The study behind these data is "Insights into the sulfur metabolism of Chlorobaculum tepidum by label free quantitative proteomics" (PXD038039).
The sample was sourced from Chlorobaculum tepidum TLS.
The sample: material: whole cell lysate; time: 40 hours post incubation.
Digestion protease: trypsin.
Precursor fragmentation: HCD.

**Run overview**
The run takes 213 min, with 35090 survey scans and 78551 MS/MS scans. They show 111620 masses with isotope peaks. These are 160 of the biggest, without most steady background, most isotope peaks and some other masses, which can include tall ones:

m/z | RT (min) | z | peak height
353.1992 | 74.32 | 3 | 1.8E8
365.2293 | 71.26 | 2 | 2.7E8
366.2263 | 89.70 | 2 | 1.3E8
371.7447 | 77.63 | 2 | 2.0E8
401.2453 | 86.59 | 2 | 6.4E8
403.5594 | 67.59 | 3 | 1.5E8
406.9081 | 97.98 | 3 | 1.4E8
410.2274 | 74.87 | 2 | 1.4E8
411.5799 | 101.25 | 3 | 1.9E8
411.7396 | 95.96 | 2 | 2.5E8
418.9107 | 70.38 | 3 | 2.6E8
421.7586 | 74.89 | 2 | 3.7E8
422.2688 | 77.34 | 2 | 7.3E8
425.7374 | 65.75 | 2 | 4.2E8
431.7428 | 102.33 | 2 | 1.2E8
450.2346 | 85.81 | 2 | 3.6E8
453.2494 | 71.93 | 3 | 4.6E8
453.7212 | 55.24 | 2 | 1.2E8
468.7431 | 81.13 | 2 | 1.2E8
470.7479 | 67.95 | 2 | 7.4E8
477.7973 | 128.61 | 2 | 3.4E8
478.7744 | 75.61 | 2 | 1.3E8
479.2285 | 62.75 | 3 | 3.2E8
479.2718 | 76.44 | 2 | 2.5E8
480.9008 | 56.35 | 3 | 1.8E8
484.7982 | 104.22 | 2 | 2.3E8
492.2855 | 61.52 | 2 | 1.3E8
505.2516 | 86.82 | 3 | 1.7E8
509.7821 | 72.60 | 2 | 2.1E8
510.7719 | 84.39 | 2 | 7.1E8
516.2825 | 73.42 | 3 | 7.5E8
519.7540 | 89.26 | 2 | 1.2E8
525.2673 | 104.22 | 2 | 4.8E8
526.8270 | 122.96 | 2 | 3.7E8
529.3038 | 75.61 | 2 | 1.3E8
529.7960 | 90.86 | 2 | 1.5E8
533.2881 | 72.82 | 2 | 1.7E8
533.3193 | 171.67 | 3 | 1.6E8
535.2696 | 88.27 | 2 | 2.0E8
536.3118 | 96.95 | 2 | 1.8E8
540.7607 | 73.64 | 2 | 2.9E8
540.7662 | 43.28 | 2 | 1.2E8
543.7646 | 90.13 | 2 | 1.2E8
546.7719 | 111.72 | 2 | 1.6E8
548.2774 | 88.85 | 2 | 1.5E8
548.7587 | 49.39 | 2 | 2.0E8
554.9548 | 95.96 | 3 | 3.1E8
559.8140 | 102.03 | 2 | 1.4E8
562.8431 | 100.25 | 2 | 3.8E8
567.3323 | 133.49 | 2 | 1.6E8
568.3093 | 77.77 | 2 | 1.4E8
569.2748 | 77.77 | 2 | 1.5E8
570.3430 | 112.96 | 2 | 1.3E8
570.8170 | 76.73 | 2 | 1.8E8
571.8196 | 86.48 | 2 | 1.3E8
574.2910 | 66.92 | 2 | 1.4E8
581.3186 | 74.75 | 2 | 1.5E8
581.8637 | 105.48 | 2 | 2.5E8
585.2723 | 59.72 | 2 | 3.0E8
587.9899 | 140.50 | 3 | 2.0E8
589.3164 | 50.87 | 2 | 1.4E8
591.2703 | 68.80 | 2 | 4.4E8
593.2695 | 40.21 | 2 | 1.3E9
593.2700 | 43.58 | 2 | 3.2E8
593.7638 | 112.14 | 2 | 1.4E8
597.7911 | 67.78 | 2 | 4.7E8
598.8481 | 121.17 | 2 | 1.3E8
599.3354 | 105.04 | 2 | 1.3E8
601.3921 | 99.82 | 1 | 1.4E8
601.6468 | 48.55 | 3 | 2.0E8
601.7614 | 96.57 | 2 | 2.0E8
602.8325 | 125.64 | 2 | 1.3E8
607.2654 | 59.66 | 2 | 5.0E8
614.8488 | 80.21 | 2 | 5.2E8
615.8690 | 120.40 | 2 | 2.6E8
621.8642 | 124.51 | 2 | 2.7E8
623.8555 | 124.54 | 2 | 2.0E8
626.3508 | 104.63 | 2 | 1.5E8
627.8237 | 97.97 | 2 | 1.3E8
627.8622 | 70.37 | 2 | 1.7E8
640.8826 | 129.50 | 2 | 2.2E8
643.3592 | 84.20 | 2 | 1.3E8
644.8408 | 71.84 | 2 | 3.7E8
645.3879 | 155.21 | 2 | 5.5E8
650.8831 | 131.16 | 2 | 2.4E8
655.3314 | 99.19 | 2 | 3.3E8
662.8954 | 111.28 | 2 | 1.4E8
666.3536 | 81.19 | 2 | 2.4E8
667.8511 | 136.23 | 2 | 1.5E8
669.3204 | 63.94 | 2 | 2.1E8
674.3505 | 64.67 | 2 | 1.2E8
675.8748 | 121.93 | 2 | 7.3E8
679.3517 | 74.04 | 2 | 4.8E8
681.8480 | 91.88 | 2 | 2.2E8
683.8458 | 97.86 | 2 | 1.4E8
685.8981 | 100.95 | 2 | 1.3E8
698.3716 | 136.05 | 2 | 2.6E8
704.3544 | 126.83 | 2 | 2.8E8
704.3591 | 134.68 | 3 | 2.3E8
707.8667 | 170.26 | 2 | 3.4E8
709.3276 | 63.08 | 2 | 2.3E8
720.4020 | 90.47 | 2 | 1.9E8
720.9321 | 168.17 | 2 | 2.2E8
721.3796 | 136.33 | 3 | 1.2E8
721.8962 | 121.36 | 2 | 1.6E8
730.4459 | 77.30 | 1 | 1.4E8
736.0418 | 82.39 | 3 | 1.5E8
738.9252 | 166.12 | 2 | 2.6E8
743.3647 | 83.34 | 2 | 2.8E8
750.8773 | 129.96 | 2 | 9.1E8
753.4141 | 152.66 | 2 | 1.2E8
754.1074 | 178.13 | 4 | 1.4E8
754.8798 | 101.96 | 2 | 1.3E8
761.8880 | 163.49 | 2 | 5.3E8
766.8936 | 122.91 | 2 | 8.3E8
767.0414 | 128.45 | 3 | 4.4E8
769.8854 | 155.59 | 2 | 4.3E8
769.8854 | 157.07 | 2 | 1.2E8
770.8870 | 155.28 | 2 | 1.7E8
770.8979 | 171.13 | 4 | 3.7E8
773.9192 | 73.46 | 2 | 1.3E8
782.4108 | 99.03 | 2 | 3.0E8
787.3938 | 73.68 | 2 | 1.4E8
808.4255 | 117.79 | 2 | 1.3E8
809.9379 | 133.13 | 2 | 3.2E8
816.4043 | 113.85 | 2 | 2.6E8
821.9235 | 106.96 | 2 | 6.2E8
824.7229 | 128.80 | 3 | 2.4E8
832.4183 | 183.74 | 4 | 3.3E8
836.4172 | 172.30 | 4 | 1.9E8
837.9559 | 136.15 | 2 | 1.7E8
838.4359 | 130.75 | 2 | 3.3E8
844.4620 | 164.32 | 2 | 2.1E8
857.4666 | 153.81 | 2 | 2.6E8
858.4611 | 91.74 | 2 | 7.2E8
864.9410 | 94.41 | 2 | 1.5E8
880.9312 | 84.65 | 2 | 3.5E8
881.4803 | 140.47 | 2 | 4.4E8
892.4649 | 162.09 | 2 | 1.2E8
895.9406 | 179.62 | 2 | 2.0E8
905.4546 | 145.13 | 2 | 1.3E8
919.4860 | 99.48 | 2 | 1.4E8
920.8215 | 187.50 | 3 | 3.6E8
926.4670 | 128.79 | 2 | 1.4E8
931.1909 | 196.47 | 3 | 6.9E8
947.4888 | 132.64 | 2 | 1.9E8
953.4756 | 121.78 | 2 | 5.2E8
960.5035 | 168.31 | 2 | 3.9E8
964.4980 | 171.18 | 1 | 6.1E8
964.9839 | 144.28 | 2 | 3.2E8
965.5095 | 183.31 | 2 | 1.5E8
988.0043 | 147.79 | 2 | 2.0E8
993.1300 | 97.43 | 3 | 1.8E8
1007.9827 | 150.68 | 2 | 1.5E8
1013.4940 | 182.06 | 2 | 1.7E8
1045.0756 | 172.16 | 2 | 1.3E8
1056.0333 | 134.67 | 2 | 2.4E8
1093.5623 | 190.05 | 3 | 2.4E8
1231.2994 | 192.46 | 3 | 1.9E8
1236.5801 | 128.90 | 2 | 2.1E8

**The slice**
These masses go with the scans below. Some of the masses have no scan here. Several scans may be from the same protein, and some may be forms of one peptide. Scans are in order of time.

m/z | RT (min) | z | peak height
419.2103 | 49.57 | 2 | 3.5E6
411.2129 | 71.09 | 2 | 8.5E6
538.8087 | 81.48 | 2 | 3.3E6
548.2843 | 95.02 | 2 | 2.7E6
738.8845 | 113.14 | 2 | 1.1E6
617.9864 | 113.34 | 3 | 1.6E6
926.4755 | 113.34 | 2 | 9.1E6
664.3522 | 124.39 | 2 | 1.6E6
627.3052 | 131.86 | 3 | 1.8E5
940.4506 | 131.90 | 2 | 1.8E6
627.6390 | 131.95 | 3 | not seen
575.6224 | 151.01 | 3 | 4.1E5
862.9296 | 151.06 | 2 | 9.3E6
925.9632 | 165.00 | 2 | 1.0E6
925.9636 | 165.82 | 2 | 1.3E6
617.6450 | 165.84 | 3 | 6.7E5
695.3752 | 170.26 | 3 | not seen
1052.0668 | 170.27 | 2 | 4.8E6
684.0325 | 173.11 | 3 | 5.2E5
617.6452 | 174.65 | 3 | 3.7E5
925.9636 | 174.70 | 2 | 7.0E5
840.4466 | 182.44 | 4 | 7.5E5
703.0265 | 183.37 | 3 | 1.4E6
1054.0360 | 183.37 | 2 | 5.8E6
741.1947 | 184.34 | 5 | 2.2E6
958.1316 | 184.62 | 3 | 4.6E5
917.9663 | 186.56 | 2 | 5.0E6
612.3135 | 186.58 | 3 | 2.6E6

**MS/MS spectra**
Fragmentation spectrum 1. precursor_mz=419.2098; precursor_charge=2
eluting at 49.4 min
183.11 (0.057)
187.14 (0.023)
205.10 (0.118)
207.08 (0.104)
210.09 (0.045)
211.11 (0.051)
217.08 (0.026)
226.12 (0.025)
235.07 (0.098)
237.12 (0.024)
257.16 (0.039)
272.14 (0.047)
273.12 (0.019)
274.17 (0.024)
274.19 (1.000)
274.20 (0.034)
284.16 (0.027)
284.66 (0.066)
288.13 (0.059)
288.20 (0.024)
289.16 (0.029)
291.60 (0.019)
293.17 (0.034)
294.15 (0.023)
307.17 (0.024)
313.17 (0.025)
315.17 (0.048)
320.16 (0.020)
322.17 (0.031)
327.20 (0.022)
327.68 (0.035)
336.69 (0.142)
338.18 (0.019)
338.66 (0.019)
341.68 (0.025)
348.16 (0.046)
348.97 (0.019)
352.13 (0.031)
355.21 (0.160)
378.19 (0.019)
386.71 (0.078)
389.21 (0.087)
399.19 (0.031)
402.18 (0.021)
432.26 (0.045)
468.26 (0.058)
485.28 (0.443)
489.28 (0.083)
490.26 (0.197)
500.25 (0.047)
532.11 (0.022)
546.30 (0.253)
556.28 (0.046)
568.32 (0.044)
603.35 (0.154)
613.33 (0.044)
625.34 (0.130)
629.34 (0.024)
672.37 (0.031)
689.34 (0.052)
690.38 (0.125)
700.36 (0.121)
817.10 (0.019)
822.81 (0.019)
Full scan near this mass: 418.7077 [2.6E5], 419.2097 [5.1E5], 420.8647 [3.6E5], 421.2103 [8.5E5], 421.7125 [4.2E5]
Top hit: M(ox)SLTDVR - 99%
Labelled peaks:
a2	207.08
internal-TD	217.08
b2	235.07
y4-NH3^2	237.12
y2-NH3	257.16
y2	274.19
b3-CH4SO	284.16
y5-H2O^2	293.17
a3	320.16
y6-H2O^2	336.69
b3	348.16
y3	389.21
y4	490.26
y5	603.35
y6-H2O	672.37
y6	690.38

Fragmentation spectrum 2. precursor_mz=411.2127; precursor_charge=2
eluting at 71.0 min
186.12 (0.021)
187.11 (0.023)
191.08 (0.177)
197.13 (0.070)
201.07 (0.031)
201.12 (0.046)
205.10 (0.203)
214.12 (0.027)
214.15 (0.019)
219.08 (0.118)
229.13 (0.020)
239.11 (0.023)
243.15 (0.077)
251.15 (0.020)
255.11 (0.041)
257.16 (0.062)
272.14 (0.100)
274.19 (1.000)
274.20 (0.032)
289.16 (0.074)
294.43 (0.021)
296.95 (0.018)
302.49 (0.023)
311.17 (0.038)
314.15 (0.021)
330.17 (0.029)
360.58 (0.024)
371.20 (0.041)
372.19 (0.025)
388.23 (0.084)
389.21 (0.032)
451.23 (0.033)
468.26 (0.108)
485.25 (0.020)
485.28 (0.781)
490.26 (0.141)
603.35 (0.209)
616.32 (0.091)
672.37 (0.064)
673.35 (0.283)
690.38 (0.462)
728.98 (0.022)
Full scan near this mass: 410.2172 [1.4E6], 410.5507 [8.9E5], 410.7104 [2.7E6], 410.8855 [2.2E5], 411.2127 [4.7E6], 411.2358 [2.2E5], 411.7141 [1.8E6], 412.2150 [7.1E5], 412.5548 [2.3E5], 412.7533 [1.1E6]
Relative to scan 1, this peptide measures about 15.99 Da lighter. Recurring here: that scan's y2, y3, y4, y5 and y6. Moved by the same mass: scan 1's b2 to 219.08.
Top hit: MSLTDVR - 99%
Labelled peaks:
a2	191.08
b2-H2O	201.07
internal-SL	201.12
b2	219.08
y2-NH3	257.16
y2	274.19
b3-H2O	314.15
internal-LTD	330.17
y3-H2O	371.20
y3-NH3	372.19
y3	389.21
y4	490.26
y5	603.35
y6-H2O	672.37
y6-NH3	673.35
y6	690.38

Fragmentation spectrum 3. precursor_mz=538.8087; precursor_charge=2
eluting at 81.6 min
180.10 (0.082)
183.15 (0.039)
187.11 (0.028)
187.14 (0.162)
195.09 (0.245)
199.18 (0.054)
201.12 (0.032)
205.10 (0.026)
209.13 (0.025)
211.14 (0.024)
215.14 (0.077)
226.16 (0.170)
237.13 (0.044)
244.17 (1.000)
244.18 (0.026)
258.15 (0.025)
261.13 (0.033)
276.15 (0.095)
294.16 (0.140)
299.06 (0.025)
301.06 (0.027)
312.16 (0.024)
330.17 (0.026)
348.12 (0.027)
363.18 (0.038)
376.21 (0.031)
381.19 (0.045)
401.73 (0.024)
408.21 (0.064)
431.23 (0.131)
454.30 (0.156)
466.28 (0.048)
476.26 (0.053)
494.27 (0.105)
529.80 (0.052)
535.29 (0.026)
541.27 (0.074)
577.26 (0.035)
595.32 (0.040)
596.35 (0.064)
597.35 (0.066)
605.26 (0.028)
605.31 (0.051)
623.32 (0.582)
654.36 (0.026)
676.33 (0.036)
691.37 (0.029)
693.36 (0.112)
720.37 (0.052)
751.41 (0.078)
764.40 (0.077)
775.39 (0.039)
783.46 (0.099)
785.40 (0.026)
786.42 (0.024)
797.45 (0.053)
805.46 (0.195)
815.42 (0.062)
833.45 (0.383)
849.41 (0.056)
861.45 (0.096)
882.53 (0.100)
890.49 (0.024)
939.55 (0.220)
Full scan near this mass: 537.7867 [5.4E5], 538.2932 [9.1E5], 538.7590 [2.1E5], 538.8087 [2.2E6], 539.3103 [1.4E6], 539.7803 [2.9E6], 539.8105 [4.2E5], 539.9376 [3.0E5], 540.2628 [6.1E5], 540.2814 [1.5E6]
Top hit: HGVSIEPLPK - 99%
Labelled peaks:
internal-PL-CO	183.15
internal-VS	187.11
b2	195.09
internal-SI	201.12
internal-PL	211.14
y2-H2O	226.16
y2	244.17
b3-H2O	276.15
b3	294.16
b6^2	312.16
internal-SIE	330.17
b4-H2O	363.18
b4	381.19
y4	454.30
a5	466.28
b5-H2O	476.26
b5	494.27
prec-H2O^2	529.80
a6	595.32
b6-H2O	605.31
b6	623.32
b7	720.37
y7	783.46
a8	805.46
b8	833.45
y8	882.53
y9	939.55

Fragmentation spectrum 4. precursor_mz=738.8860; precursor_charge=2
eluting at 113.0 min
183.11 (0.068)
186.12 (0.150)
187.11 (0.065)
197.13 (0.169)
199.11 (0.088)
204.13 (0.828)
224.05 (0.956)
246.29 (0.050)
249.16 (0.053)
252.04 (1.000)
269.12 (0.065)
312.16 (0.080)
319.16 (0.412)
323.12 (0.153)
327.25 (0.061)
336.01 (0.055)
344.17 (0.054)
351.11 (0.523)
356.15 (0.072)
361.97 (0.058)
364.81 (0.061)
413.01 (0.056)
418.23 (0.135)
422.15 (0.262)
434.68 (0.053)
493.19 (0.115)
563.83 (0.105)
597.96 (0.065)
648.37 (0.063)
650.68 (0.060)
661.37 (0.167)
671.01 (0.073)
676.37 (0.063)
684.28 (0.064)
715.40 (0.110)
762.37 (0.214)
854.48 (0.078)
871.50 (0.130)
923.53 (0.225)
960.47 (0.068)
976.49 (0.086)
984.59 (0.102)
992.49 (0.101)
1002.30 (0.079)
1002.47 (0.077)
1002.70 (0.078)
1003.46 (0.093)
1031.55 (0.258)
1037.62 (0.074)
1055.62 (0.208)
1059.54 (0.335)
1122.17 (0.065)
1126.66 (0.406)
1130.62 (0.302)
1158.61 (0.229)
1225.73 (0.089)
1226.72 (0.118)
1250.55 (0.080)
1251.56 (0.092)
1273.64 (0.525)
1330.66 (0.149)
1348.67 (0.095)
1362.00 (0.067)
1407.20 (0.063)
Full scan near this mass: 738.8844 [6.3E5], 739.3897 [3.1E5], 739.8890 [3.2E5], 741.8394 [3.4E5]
Top hit: no confident match

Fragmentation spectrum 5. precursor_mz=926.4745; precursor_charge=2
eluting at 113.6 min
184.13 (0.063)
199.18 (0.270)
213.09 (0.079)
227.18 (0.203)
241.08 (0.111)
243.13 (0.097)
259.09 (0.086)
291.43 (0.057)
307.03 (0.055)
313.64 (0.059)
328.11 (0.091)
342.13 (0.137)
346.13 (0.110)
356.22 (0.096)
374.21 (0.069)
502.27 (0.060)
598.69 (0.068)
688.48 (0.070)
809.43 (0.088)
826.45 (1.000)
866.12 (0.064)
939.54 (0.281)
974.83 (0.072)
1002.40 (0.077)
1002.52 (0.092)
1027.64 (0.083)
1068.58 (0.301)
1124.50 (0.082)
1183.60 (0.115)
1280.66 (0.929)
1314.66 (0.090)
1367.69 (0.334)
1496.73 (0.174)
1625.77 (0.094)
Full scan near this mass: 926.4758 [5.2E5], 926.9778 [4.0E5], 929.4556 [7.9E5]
Top hit: LLEESPDELPNLQQAR - 99%
Labelled peaks:
a2	199.18
internal-PD	213.09
b2	227.18
internal-EE-H2O	241.08
internal-LE	243.13
internal-EE	259.09
internal-EES-H2O	328.11
internal-PDE	342.13
internal-EES	346.13
b3	356.22
y3	374.21
y4	502.27
y7-NH3	809.43
y7	826.45
y8	939.54
y9	1068.58
y10	1183.60
y11	1280.66
y12	1367.69
y13	1496.73
y14	1625.77

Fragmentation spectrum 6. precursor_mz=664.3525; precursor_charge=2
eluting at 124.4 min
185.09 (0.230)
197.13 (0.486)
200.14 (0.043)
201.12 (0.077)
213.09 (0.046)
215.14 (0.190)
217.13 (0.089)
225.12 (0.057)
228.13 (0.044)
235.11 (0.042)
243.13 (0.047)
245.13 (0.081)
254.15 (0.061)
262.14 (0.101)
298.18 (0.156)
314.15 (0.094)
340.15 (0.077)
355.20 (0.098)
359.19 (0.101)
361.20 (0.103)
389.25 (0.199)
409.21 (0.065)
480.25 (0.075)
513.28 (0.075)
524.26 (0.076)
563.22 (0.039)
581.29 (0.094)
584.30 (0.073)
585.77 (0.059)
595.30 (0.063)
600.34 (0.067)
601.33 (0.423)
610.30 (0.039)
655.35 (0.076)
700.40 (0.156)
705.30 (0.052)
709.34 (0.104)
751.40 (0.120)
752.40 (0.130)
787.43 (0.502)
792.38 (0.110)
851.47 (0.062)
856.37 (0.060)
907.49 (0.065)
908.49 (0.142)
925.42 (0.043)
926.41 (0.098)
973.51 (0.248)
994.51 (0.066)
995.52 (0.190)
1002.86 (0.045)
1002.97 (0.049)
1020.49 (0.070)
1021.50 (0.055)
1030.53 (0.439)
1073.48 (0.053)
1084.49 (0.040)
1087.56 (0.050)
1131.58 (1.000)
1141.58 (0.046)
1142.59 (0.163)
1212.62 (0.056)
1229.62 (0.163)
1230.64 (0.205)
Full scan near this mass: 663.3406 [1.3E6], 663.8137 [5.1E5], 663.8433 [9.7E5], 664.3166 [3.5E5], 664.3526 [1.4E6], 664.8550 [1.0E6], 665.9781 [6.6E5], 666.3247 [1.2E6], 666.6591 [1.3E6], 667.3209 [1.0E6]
Top hit: PVTGWSVPDLTR - 99%
Labelled peaks:
internal-PD-CO	185.09
b2	197.13
internal-VT	201.12
internal-PD	213.09
internal-LT	215.14
b3	298.18
b4	355.20
y3	389.25
y5-NH3	584.30
y5	601.33
b6-H2O	610.30
prec-H2O^2	655.35
y6	700.40
y7	787.43
y8	973.51
y9	1030.53
y10	1131.58
y11	1230.64

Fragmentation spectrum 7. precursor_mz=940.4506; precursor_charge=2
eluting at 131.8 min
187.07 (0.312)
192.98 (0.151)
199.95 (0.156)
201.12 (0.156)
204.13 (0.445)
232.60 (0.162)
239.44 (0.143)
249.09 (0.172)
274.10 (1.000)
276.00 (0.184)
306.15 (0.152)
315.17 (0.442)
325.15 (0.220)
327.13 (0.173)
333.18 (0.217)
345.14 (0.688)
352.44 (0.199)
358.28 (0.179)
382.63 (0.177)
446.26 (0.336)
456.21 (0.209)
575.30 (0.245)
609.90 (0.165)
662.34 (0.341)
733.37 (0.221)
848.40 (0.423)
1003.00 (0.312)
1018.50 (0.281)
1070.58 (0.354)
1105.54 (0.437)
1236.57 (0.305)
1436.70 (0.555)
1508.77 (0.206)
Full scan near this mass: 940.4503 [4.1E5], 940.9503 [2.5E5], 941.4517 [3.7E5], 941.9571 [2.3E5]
Top hit: SADAVSLMSGIDASEIEGK - 99%
Labelled peaks:
internal-AD	187.07
internal-SL	201.12
y2	204.13
b3	274.10
y3-H2O	315.17
b4-H2O	327.13
y3	333.18
b4	345.14
y4	446.26
y5	575.30
y6	662.34
y7	733.37
y8	848.40
y10	1018.50
y11	1105.54
y12	1236.57
y14	1436.70

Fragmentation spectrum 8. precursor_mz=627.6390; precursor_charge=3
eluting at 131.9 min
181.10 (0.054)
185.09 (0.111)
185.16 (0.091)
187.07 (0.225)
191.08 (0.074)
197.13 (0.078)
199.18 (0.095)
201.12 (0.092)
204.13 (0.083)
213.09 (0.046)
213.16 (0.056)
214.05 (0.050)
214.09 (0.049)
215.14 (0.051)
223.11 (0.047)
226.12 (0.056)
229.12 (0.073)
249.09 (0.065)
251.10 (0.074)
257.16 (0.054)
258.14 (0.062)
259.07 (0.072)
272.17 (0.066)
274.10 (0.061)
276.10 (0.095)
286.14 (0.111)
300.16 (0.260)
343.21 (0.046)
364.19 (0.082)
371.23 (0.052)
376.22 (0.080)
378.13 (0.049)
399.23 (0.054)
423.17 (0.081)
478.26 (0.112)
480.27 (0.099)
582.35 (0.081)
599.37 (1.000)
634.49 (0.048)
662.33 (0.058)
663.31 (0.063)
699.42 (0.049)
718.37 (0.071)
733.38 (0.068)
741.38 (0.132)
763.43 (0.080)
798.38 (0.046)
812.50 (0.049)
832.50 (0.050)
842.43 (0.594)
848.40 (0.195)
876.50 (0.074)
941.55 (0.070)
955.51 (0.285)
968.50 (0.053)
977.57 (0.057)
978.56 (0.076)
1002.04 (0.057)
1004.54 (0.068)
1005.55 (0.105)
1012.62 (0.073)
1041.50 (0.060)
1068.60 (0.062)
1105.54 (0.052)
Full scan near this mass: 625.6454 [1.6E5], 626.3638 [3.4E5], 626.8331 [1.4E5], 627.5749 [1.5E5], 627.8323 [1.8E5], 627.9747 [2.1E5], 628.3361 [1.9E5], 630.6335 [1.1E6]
Top hit: SADAVSLMSGIDASEIEGK at M+1 - 85%
Labelled peaks:
y2	204.13
b3	274.10
y6	662.33
y7	733.38
y8	848.40
y11	1105.54

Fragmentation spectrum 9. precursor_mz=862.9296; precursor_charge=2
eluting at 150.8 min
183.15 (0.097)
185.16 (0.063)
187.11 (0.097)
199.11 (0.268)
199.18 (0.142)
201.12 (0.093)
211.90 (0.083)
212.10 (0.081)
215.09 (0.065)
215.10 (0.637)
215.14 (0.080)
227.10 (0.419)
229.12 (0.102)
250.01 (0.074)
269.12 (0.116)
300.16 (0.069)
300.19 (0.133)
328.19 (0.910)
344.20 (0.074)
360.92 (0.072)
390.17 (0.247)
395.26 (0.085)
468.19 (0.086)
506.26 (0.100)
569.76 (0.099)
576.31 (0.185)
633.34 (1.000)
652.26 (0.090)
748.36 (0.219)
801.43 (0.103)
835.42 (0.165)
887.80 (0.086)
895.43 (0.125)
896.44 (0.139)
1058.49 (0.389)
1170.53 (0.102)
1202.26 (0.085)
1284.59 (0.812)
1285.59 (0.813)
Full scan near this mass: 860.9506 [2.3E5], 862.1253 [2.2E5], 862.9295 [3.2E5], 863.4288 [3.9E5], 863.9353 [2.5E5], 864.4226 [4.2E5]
Top hit: VDIIPEYFDGPNFAK - 99%
Labelled peaks:
a2	187.11
internal-PE-CO	199.11
y2-NH3	201.12
internal-PN	212.10
b2	215.10
internal-PE	227.10
internal-DI	229.12
internal-GPN	269.12
a3	300.19
b3	328.19
internal-PEY	390.17
y5	576.31
y6	633.34
internal-PEYFD	652.26
y7	748.36
y8	895.43
y8 M+1	896.44
y9	1058.49
y11	1284.59
y11 M+1	1285.59

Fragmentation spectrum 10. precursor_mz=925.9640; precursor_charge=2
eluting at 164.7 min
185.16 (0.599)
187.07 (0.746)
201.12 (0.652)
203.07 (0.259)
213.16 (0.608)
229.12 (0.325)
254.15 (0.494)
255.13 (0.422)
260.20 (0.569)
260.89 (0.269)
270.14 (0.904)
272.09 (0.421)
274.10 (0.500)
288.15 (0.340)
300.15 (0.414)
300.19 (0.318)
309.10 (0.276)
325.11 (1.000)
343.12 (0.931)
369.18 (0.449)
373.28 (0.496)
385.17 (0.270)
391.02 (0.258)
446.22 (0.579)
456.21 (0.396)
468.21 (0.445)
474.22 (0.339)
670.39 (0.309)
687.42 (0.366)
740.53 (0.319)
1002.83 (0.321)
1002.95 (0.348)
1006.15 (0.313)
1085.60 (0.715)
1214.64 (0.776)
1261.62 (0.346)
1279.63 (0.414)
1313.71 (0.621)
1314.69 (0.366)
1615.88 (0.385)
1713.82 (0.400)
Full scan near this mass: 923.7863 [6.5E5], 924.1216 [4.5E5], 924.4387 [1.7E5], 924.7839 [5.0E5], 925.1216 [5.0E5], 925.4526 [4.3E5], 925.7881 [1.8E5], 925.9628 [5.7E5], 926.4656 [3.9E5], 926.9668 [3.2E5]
Top hit: ADSSLVESM(ox)LDQWILK - 90%
Labelled peaks:
b2	187.07
y2	260.20
internal-SSL-H2O	270.14
b3	274.10
internal-SSL	288.15
internal-SLV	300.19
b4-H2O	343.12
y3	373.28
a5	446.22
b5-H2O	456.21
b5	474.22
y5-NH3	670.39
y5	687.42
y9-CH4SO	1085.60
y10-CH4SO	1214.64
y11-CH4SO	1313.71

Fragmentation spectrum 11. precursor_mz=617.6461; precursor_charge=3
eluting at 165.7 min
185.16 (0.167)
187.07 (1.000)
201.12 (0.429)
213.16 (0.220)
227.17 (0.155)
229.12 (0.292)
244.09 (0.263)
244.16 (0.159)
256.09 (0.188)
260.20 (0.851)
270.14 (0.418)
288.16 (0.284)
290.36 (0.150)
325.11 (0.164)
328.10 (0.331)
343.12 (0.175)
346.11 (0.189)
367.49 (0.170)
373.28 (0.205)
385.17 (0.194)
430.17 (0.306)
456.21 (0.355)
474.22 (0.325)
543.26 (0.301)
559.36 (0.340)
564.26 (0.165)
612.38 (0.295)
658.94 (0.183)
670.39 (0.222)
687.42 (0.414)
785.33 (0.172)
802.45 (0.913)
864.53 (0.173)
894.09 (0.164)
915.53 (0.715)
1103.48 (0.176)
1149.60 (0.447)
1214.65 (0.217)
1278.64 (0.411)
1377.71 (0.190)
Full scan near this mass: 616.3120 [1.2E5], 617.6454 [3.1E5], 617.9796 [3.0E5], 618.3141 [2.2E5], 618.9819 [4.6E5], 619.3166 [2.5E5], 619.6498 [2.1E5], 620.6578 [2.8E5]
The same neutral mass as scan 10, in a different charge state. Recurring here: that scan's b2, b5, y2, y3 and y5.
Top hit: ADSSLVESM(ox)LDQWILK - 99%
Labelled peaks:
internal-LV-CO	185.16
b2	187.07
internal-SL	201.12
internal-LV	213.16
internal-IL	227.17
internal-VE	229.12
internal-DQ	244.09
b3-H2O	256.09
y2	260.20
internal-SSL-H2O	270.14
internal-SSL	288.16
b4-H2O	343.12
y3	373.28
internal-DQW	430.17
b5-H2O	456.21
b5	474.22
internal-LDQW	543.26
y4	559.36
y5-NH3	670.39
y5	687.42
y6	802.45
y7	915.53
y9	1149.60
y10-CH4SO	1214.65
y10	1278.64
y11	1377.71

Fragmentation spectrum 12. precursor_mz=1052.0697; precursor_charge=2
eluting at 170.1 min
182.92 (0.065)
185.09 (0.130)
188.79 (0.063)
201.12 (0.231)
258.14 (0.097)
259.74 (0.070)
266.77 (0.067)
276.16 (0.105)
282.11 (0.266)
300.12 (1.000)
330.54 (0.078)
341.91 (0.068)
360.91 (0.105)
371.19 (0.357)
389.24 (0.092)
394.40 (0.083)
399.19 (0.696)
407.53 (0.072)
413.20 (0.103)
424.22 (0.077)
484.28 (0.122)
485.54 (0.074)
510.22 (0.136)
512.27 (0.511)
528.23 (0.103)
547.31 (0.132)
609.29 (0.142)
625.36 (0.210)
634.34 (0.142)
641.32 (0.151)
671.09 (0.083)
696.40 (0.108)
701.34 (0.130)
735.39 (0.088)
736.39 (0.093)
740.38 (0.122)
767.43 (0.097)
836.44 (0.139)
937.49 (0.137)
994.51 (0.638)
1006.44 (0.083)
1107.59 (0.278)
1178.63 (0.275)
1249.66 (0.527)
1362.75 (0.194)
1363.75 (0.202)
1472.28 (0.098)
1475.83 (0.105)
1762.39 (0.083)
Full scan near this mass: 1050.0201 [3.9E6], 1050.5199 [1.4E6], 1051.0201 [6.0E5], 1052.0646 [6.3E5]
Top hit: EVPSDVLIAAIGTTTSSALEK at M+1 - 99%
Labelled peaks:
internal-PS	185.09
a2	201.12
y2-H2O	258.14
y2	276.16
internal-PSD-H2O	282.11
internal-PSD	300.12
y3	389.24
internal-VPSD	399.19
b4	413.20
b5-H2O	510.22
internal-PSDVL	512.27
b5	528.23
y5	547.31
b6-H2O	609.29
internal-PSDVLI	625.36
y6	634.34
y7	735.39
y7 M+1	736.39
b7	740.38
y8	836.44
y9	937.49
y10	994.51
y11	1107.59
y12	1178.63
y13	1249.66
y14	1362.75
y14 M+1	1363.75
y15	1475.83

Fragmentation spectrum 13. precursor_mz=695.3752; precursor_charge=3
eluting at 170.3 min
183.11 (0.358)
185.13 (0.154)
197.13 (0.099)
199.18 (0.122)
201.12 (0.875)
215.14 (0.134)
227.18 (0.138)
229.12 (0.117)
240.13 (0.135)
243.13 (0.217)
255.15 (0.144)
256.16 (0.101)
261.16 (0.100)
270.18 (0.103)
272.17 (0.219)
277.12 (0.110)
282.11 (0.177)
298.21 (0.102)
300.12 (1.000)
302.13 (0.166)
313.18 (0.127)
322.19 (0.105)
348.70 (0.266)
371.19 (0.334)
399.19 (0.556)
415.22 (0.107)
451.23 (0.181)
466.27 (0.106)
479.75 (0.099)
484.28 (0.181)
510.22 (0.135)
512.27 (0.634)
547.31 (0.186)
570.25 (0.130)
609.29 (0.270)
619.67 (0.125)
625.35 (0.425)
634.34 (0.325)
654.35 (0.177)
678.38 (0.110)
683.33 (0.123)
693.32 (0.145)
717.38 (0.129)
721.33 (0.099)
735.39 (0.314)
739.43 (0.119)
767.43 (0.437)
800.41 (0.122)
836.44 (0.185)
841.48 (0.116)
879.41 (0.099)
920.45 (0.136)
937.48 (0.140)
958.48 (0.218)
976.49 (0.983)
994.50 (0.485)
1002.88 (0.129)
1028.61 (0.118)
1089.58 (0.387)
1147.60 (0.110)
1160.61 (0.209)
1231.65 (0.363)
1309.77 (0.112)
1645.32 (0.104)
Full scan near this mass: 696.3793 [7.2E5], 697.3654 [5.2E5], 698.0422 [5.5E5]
Top hit: none found

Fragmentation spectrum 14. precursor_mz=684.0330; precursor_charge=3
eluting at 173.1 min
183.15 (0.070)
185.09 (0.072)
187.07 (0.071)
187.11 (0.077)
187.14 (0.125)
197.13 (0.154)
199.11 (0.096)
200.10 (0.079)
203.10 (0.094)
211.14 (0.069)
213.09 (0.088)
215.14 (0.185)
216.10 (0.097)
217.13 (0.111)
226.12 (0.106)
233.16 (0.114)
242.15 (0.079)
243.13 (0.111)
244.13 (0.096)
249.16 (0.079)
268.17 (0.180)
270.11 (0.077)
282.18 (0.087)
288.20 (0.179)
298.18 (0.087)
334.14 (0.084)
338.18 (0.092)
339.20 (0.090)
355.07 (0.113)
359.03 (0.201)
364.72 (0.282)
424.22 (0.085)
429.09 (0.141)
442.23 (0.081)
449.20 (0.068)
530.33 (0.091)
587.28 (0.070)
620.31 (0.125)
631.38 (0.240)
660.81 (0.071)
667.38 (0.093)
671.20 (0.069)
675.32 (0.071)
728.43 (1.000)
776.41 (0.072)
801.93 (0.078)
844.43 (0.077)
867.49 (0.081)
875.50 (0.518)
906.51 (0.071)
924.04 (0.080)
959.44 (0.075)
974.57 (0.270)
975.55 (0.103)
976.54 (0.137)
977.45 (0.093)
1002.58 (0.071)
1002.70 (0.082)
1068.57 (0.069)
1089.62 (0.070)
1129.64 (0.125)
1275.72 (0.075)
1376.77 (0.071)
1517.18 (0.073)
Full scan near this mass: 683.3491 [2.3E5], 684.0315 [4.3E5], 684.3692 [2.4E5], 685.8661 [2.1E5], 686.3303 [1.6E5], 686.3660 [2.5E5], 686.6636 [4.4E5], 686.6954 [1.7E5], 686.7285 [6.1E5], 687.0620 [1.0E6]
Top hit: ELAQYGLDSVVFPTIEIR - 99%
Labelled peaks:
internal-SV	187.11
internal-PT	199.11
internal-AQ	200.10
a2	215.14
b2	243.13
y2	288.20
y6^2	364.72
b4-H2O	424.22
b4	442.23
internal-YGLD	449.20
y4	530.33
b5-H2O	587.28
y5	631.38
y6	728.43
y7	875.50
b9-H2O	959.44
y8	974.57
b9	977.45

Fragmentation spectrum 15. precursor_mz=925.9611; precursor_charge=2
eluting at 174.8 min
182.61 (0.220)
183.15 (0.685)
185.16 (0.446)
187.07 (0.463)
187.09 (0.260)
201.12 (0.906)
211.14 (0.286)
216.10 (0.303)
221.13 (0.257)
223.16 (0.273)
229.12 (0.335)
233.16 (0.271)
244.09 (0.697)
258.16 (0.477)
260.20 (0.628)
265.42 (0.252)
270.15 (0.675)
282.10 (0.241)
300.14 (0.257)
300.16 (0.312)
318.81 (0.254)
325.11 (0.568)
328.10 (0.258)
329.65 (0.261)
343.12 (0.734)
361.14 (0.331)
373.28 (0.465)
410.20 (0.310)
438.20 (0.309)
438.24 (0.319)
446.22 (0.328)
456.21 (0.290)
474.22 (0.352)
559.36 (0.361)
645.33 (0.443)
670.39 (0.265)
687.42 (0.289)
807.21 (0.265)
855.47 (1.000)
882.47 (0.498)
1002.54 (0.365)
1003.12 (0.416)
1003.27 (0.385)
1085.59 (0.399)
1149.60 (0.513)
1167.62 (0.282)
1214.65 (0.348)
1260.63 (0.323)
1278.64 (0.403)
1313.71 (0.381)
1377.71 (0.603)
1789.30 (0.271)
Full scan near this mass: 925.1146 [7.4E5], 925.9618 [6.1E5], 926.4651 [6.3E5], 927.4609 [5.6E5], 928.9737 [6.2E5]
The same precursor as scan 10, but 10 min later. Shared peaks include scan 10's b2, b5, y2, y3 and y5.
Top hit: ADSSLVESM(ox)LDQWILK - 99%
Labelled peaks:
b2	187.07
y2	260.20
b4-H2O	343.12
b4	361.14
y3	373.28
a5	446.22
b5-H2O	456.21
b5	474.22
y4	559.36
y5-NH3	670.39
y5	687.42
y9	1149.60
y10-CH4SO	1214.65
y10-H2O	1260.63
y10	1278.64
y11-CH4SO	1313.71
y11	1377.71

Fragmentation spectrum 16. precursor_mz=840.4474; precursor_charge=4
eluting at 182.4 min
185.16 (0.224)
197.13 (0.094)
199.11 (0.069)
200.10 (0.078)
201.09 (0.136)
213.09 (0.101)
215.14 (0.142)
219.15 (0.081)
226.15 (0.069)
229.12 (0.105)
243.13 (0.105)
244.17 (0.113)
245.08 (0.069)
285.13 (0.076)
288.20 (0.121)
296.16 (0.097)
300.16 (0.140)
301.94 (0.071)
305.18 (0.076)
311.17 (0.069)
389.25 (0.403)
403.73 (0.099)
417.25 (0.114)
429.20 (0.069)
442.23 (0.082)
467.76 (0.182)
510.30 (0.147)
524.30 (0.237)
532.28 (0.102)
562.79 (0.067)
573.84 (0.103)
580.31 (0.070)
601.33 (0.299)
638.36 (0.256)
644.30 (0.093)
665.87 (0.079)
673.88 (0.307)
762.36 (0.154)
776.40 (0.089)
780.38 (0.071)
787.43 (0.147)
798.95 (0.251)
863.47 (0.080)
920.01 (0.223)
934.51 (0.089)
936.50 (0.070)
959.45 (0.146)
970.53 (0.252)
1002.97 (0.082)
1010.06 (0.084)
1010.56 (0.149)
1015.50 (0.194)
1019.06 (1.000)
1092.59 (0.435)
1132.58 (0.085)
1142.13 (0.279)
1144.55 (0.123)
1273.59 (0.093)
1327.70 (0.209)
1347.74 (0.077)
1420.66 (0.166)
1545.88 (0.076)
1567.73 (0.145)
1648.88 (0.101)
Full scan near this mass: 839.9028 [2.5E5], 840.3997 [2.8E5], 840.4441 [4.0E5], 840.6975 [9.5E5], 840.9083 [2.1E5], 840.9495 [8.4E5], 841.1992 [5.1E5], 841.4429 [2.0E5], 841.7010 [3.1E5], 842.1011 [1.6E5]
Compared with scan 14, the neutral mass is about 1308.68 Da heavier. The peaks in common include scan 14's b2 and b4. Shifted by that mass, divided by the ion's charge: scan 14's y6^2 to 1019.06 (y18^2 here).
Top hit: ELAQYGLDSVVFPTIEIRPVTGWSVPDLTR - 90%
Labelled peaks:
internal-PV	197.13
internal-PT	199.11
internal-AQ	200.10
internal-PD	213.09
a2	215.14
internal-LD	229.12
b2	243.13
b3-H2O	296.16
y3	389.25
b4	442.23
y5	601.33
b6-H2O	644.30
y7	787.43
y14^2	798.95
y15^2	863.47
y16^2	920.01
b9-H2O	959.45
y17^2	970.53
y18-H2O^2	1010.06
y18-NH3^2	1010.56
y18^2	1019.06
y19^2	1092.59
y20^2	1142.13
y12	1327.70

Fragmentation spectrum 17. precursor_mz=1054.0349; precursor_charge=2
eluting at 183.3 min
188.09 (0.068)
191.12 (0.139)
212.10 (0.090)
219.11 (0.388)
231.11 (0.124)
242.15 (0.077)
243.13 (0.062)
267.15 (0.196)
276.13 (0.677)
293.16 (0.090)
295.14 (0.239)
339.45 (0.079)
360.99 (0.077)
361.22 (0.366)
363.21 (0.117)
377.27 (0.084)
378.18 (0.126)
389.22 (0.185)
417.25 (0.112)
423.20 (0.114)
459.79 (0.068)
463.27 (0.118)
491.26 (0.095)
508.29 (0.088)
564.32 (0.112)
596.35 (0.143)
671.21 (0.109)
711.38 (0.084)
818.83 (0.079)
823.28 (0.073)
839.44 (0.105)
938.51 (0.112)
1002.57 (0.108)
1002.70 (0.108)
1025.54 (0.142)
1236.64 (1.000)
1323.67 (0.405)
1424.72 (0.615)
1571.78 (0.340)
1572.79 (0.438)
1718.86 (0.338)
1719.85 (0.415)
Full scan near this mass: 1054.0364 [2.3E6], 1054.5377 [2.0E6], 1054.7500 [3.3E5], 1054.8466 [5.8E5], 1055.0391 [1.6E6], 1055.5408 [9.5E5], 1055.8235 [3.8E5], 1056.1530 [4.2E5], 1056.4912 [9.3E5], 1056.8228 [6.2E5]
Top hit: FAGIFFTSPNSVQFFLER - 99%
Labelled peaks:
a2	191.12
internal-PN	212.10
b2	219.11
internal-AGI	242.15
internal-LE	243.13
internal-FF-CO	267.15
b3	276.13
internal-FF	295.14
a4	361.22
b4	389.22
y3	417.25
internal-QFF	423.20
y4	564.32
y5	711.38
y6	839.44
y7	938.51
y8	1025.54
y10	1236.64
y11	1323.67
y12	1424.72
y13	1571.78
y13 M+1	1572.79
y14	1718.86
y14 M+1	1719.85

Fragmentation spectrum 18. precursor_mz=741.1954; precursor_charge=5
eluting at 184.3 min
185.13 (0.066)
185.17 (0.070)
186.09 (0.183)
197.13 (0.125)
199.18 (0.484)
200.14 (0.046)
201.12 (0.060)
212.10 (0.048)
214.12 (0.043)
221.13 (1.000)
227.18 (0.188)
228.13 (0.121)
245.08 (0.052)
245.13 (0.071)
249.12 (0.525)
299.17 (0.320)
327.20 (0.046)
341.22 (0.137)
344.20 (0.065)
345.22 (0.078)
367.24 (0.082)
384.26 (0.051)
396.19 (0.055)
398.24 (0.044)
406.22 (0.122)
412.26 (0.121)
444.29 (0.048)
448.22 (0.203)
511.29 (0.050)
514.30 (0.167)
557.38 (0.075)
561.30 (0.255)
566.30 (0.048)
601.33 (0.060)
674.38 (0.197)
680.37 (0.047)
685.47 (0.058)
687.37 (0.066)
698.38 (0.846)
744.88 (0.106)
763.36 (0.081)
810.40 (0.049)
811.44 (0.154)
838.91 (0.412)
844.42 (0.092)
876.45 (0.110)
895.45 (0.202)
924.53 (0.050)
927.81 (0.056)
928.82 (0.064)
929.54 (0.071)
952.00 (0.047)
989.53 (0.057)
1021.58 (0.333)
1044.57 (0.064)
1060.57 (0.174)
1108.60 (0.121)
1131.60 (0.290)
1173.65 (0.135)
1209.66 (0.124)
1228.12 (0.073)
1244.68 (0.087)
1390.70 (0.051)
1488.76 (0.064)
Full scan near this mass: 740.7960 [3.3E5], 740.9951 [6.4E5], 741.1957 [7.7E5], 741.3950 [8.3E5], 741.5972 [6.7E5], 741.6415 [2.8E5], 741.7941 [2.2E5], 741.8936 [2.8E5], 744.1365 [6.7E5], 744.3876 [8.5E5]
Top hit: unknown

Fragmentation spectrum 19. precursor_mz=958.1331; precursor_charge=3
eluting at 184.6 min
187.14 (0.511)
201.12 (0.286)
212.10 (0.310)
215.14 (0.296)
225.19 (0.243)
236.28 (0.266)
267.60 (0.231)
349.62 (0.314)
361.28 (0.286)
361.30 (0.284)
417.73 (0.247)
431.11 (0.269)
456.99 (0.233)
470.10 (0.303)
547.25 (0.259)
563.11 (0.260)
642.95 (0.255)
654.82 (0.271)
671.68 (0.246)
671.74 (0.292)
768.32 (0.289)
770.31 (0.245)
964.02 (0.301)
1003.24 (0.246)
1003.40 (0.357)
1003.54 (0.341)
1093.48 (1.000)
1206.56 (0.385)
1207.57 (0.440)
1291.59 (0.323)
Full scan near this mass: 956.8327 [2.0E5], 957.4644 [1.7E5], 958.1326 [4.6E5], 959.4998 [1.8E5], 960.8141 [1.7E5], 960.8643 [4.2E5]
Top hit: none found

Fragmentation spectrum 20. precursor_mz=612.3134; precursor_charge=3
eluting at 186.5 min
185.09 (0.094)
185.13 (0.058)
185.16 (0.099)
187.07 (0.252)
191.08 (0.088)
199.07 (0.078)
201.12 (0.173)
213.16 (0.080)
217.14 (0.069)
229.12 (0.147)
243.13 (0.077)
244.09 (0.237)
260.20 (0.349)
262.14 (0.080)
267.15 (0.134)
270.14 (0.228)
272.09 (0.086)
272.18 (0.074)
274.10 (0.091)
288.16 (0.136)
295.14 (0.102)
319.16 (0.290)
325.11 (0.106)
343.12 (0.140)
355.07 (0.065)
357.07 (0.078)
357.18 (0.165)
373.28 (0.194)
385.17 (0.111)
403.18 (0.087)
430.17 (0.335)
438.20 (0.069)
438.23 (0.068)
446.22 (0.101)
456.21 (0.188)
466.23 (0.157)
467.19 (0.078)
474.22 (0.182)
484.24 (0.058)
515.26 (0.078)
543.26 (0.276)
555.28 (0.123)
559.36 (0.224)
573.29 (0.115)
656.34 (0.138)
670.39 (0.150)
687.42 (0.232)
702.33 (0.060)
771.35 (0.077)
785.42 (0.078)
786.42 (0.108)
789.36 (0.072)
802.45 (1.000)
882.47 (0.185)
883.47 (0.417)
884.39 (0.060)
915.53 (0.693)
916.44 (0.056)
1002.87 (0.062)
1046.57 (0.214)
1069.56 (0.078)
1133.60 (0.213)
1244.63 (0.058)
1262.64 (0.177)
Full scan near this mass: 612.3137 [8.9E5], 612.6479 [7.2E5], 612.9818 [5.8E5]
Compared with scan 15, the neutral mass is about 15.99 Da lighter. Recurring here: that scan's b2, b5, y2, y3, y4 and y5. Moved by the same mass: scan 15's y9 to 1133.60, y10 to 1262.64.
Top hit: ADSSLVESMLDQWILK - 99%
Labelled peaks:
internal-LV-CO	185.16
b2	187.07
internal-SL	201.12
internal-LV	213.16
internal-VE	229.12
internal-DQ	244.09
y2	260.20
internal-SSL-H2O	270.14
b3	274.10
internal-SSL	288.16
b4-H2O	343.12
internal-LDQ	357.18
y3	373.28
internal-DSSL	403.18
internal-DQW	430.17
a5	446.22
b5-H2O	456.21
b5	474.22
internal-LDQW	543.26
b6-H2O	555.28
y4	559.36
b6	573.29
y5-NH3	670.39
y5	687.42
b7	702.33
b8-H2O	771.35
y6-NH3	785.42
b8	789.36
y6	802.45
y7	915.53
y8	1046.57
y9	1133.60
y10-H2O	1244.63
y10	1262.64

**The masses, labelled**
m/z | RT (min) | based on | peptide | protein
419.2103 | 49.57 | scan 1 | M(ox)SLTDVR | Transcriptional regulator HTH-type FeoC domain-containing protein (Q8KBP4)
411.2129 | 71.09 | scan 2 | MSLTDVR | Transcriptional regulator HTH-type FeoC domain-containing protein (Q8KBP4)
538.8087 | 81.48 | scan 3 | HGVSIEPLPK | hemD
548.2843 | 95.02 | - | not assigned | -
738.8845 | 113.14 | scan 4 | not assigned | -
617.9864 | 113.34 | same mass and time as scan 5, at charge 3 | LLEESPDELPNLQQAR | hemD
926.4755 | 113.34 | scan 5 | LLEESPDELPNLQQAR | hemD
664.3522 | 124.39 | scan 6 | PVTGWSVPDLTR | hemD
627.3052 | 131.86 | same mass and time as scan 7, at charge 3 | SADAVSLMSGIDASEIEGK | hemD
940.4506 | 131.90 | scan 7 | SADAVSLMSGIDASEIEGK | hemD
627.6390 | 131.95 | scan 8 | SADAVSLMSGIDASEIEGK at M+1 | hemD
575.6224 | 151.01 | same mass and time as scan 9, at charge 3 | VDIIPEYFDGPNFAK | hemD
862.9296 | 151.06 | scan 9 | VDIIPEYFDGPNFAK | hemD
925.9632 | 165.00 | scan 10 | ADSSLVESM(ox)LDQWILK | Transcriptional regulator HTH-type FeoC domain-containing protein (Q8KBP4)
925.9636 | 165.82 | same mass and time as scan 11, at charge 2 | ADSSLVESM(ox)LDQWILK | Transcriptional regulator HTH-type FeoC domain-containing protein (Q8KBP4)
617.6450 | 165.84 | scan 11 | ADSSLVESM(ox)LDQWILK | Transcriptional regulator HTH-type FeoC domain-containing protein (Q8KBP4)
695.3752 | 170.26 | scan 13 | not assigned | -
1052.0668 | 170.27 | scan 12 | EVPSDVLIAAIGTTTSSALEK at M+1 | hemD
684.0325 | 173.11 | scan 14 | ELAQYGLDSVVFPTIEIR | hemD
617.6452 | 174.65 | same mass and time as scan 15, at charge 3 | ADSSLVESM(ox)LDQWILK | Transcriptional regulator HTH-type FeoC domain-containing protein (Q8KBP4)
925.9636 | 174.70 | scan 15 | ADSSLVESM(ox)LDQWILK | Transcriptional regulator HTH-type FeoC domain-containing protein (Q8KBP4)
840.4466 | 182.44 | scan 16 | ELAQYGLDSVVFPTIEIRPVTGWSVPDLTR | hemD
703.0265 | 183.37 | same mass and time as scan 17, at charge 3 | FAGIFFTSPNSVQFFLER | hemD
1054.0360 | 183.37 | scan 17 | FAGIFFTSPNSVQFFLER | hemD
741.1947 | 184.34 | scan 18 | not assigned | -
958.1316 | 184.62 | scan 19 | not assigned | -
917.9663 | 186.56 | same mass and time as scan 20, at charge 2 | ADSSLVESMLDQWILK | Transcriptional regulator HTH-type FeoC domain-containing protein (Q8KBP4)
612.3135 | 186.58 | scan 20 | ADSSLVESMLDQWILK | Transcriptional regulator HTH-type FeoC domain-containing protein (Q8KBP4)

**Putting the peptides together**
- Scans 1, 2, 10, 11, 15 and 20: 2 peptides of Transcriptional regulator HTH-type FeoC domain-containing protein (CT1741, Q8KBP4). These scans cover residues 36-42 and 62-77 of its 112 residues.
- Scans 3, 5, 6, 7, 8, 9, 12, 14, 16 and 17: 9 peptides of Uroporphyrinogen-III synthase (hemD, Q8KCJ3). These scans cover residues 19-82, 97-125, 200-220 and 225-239 of its 246 residues.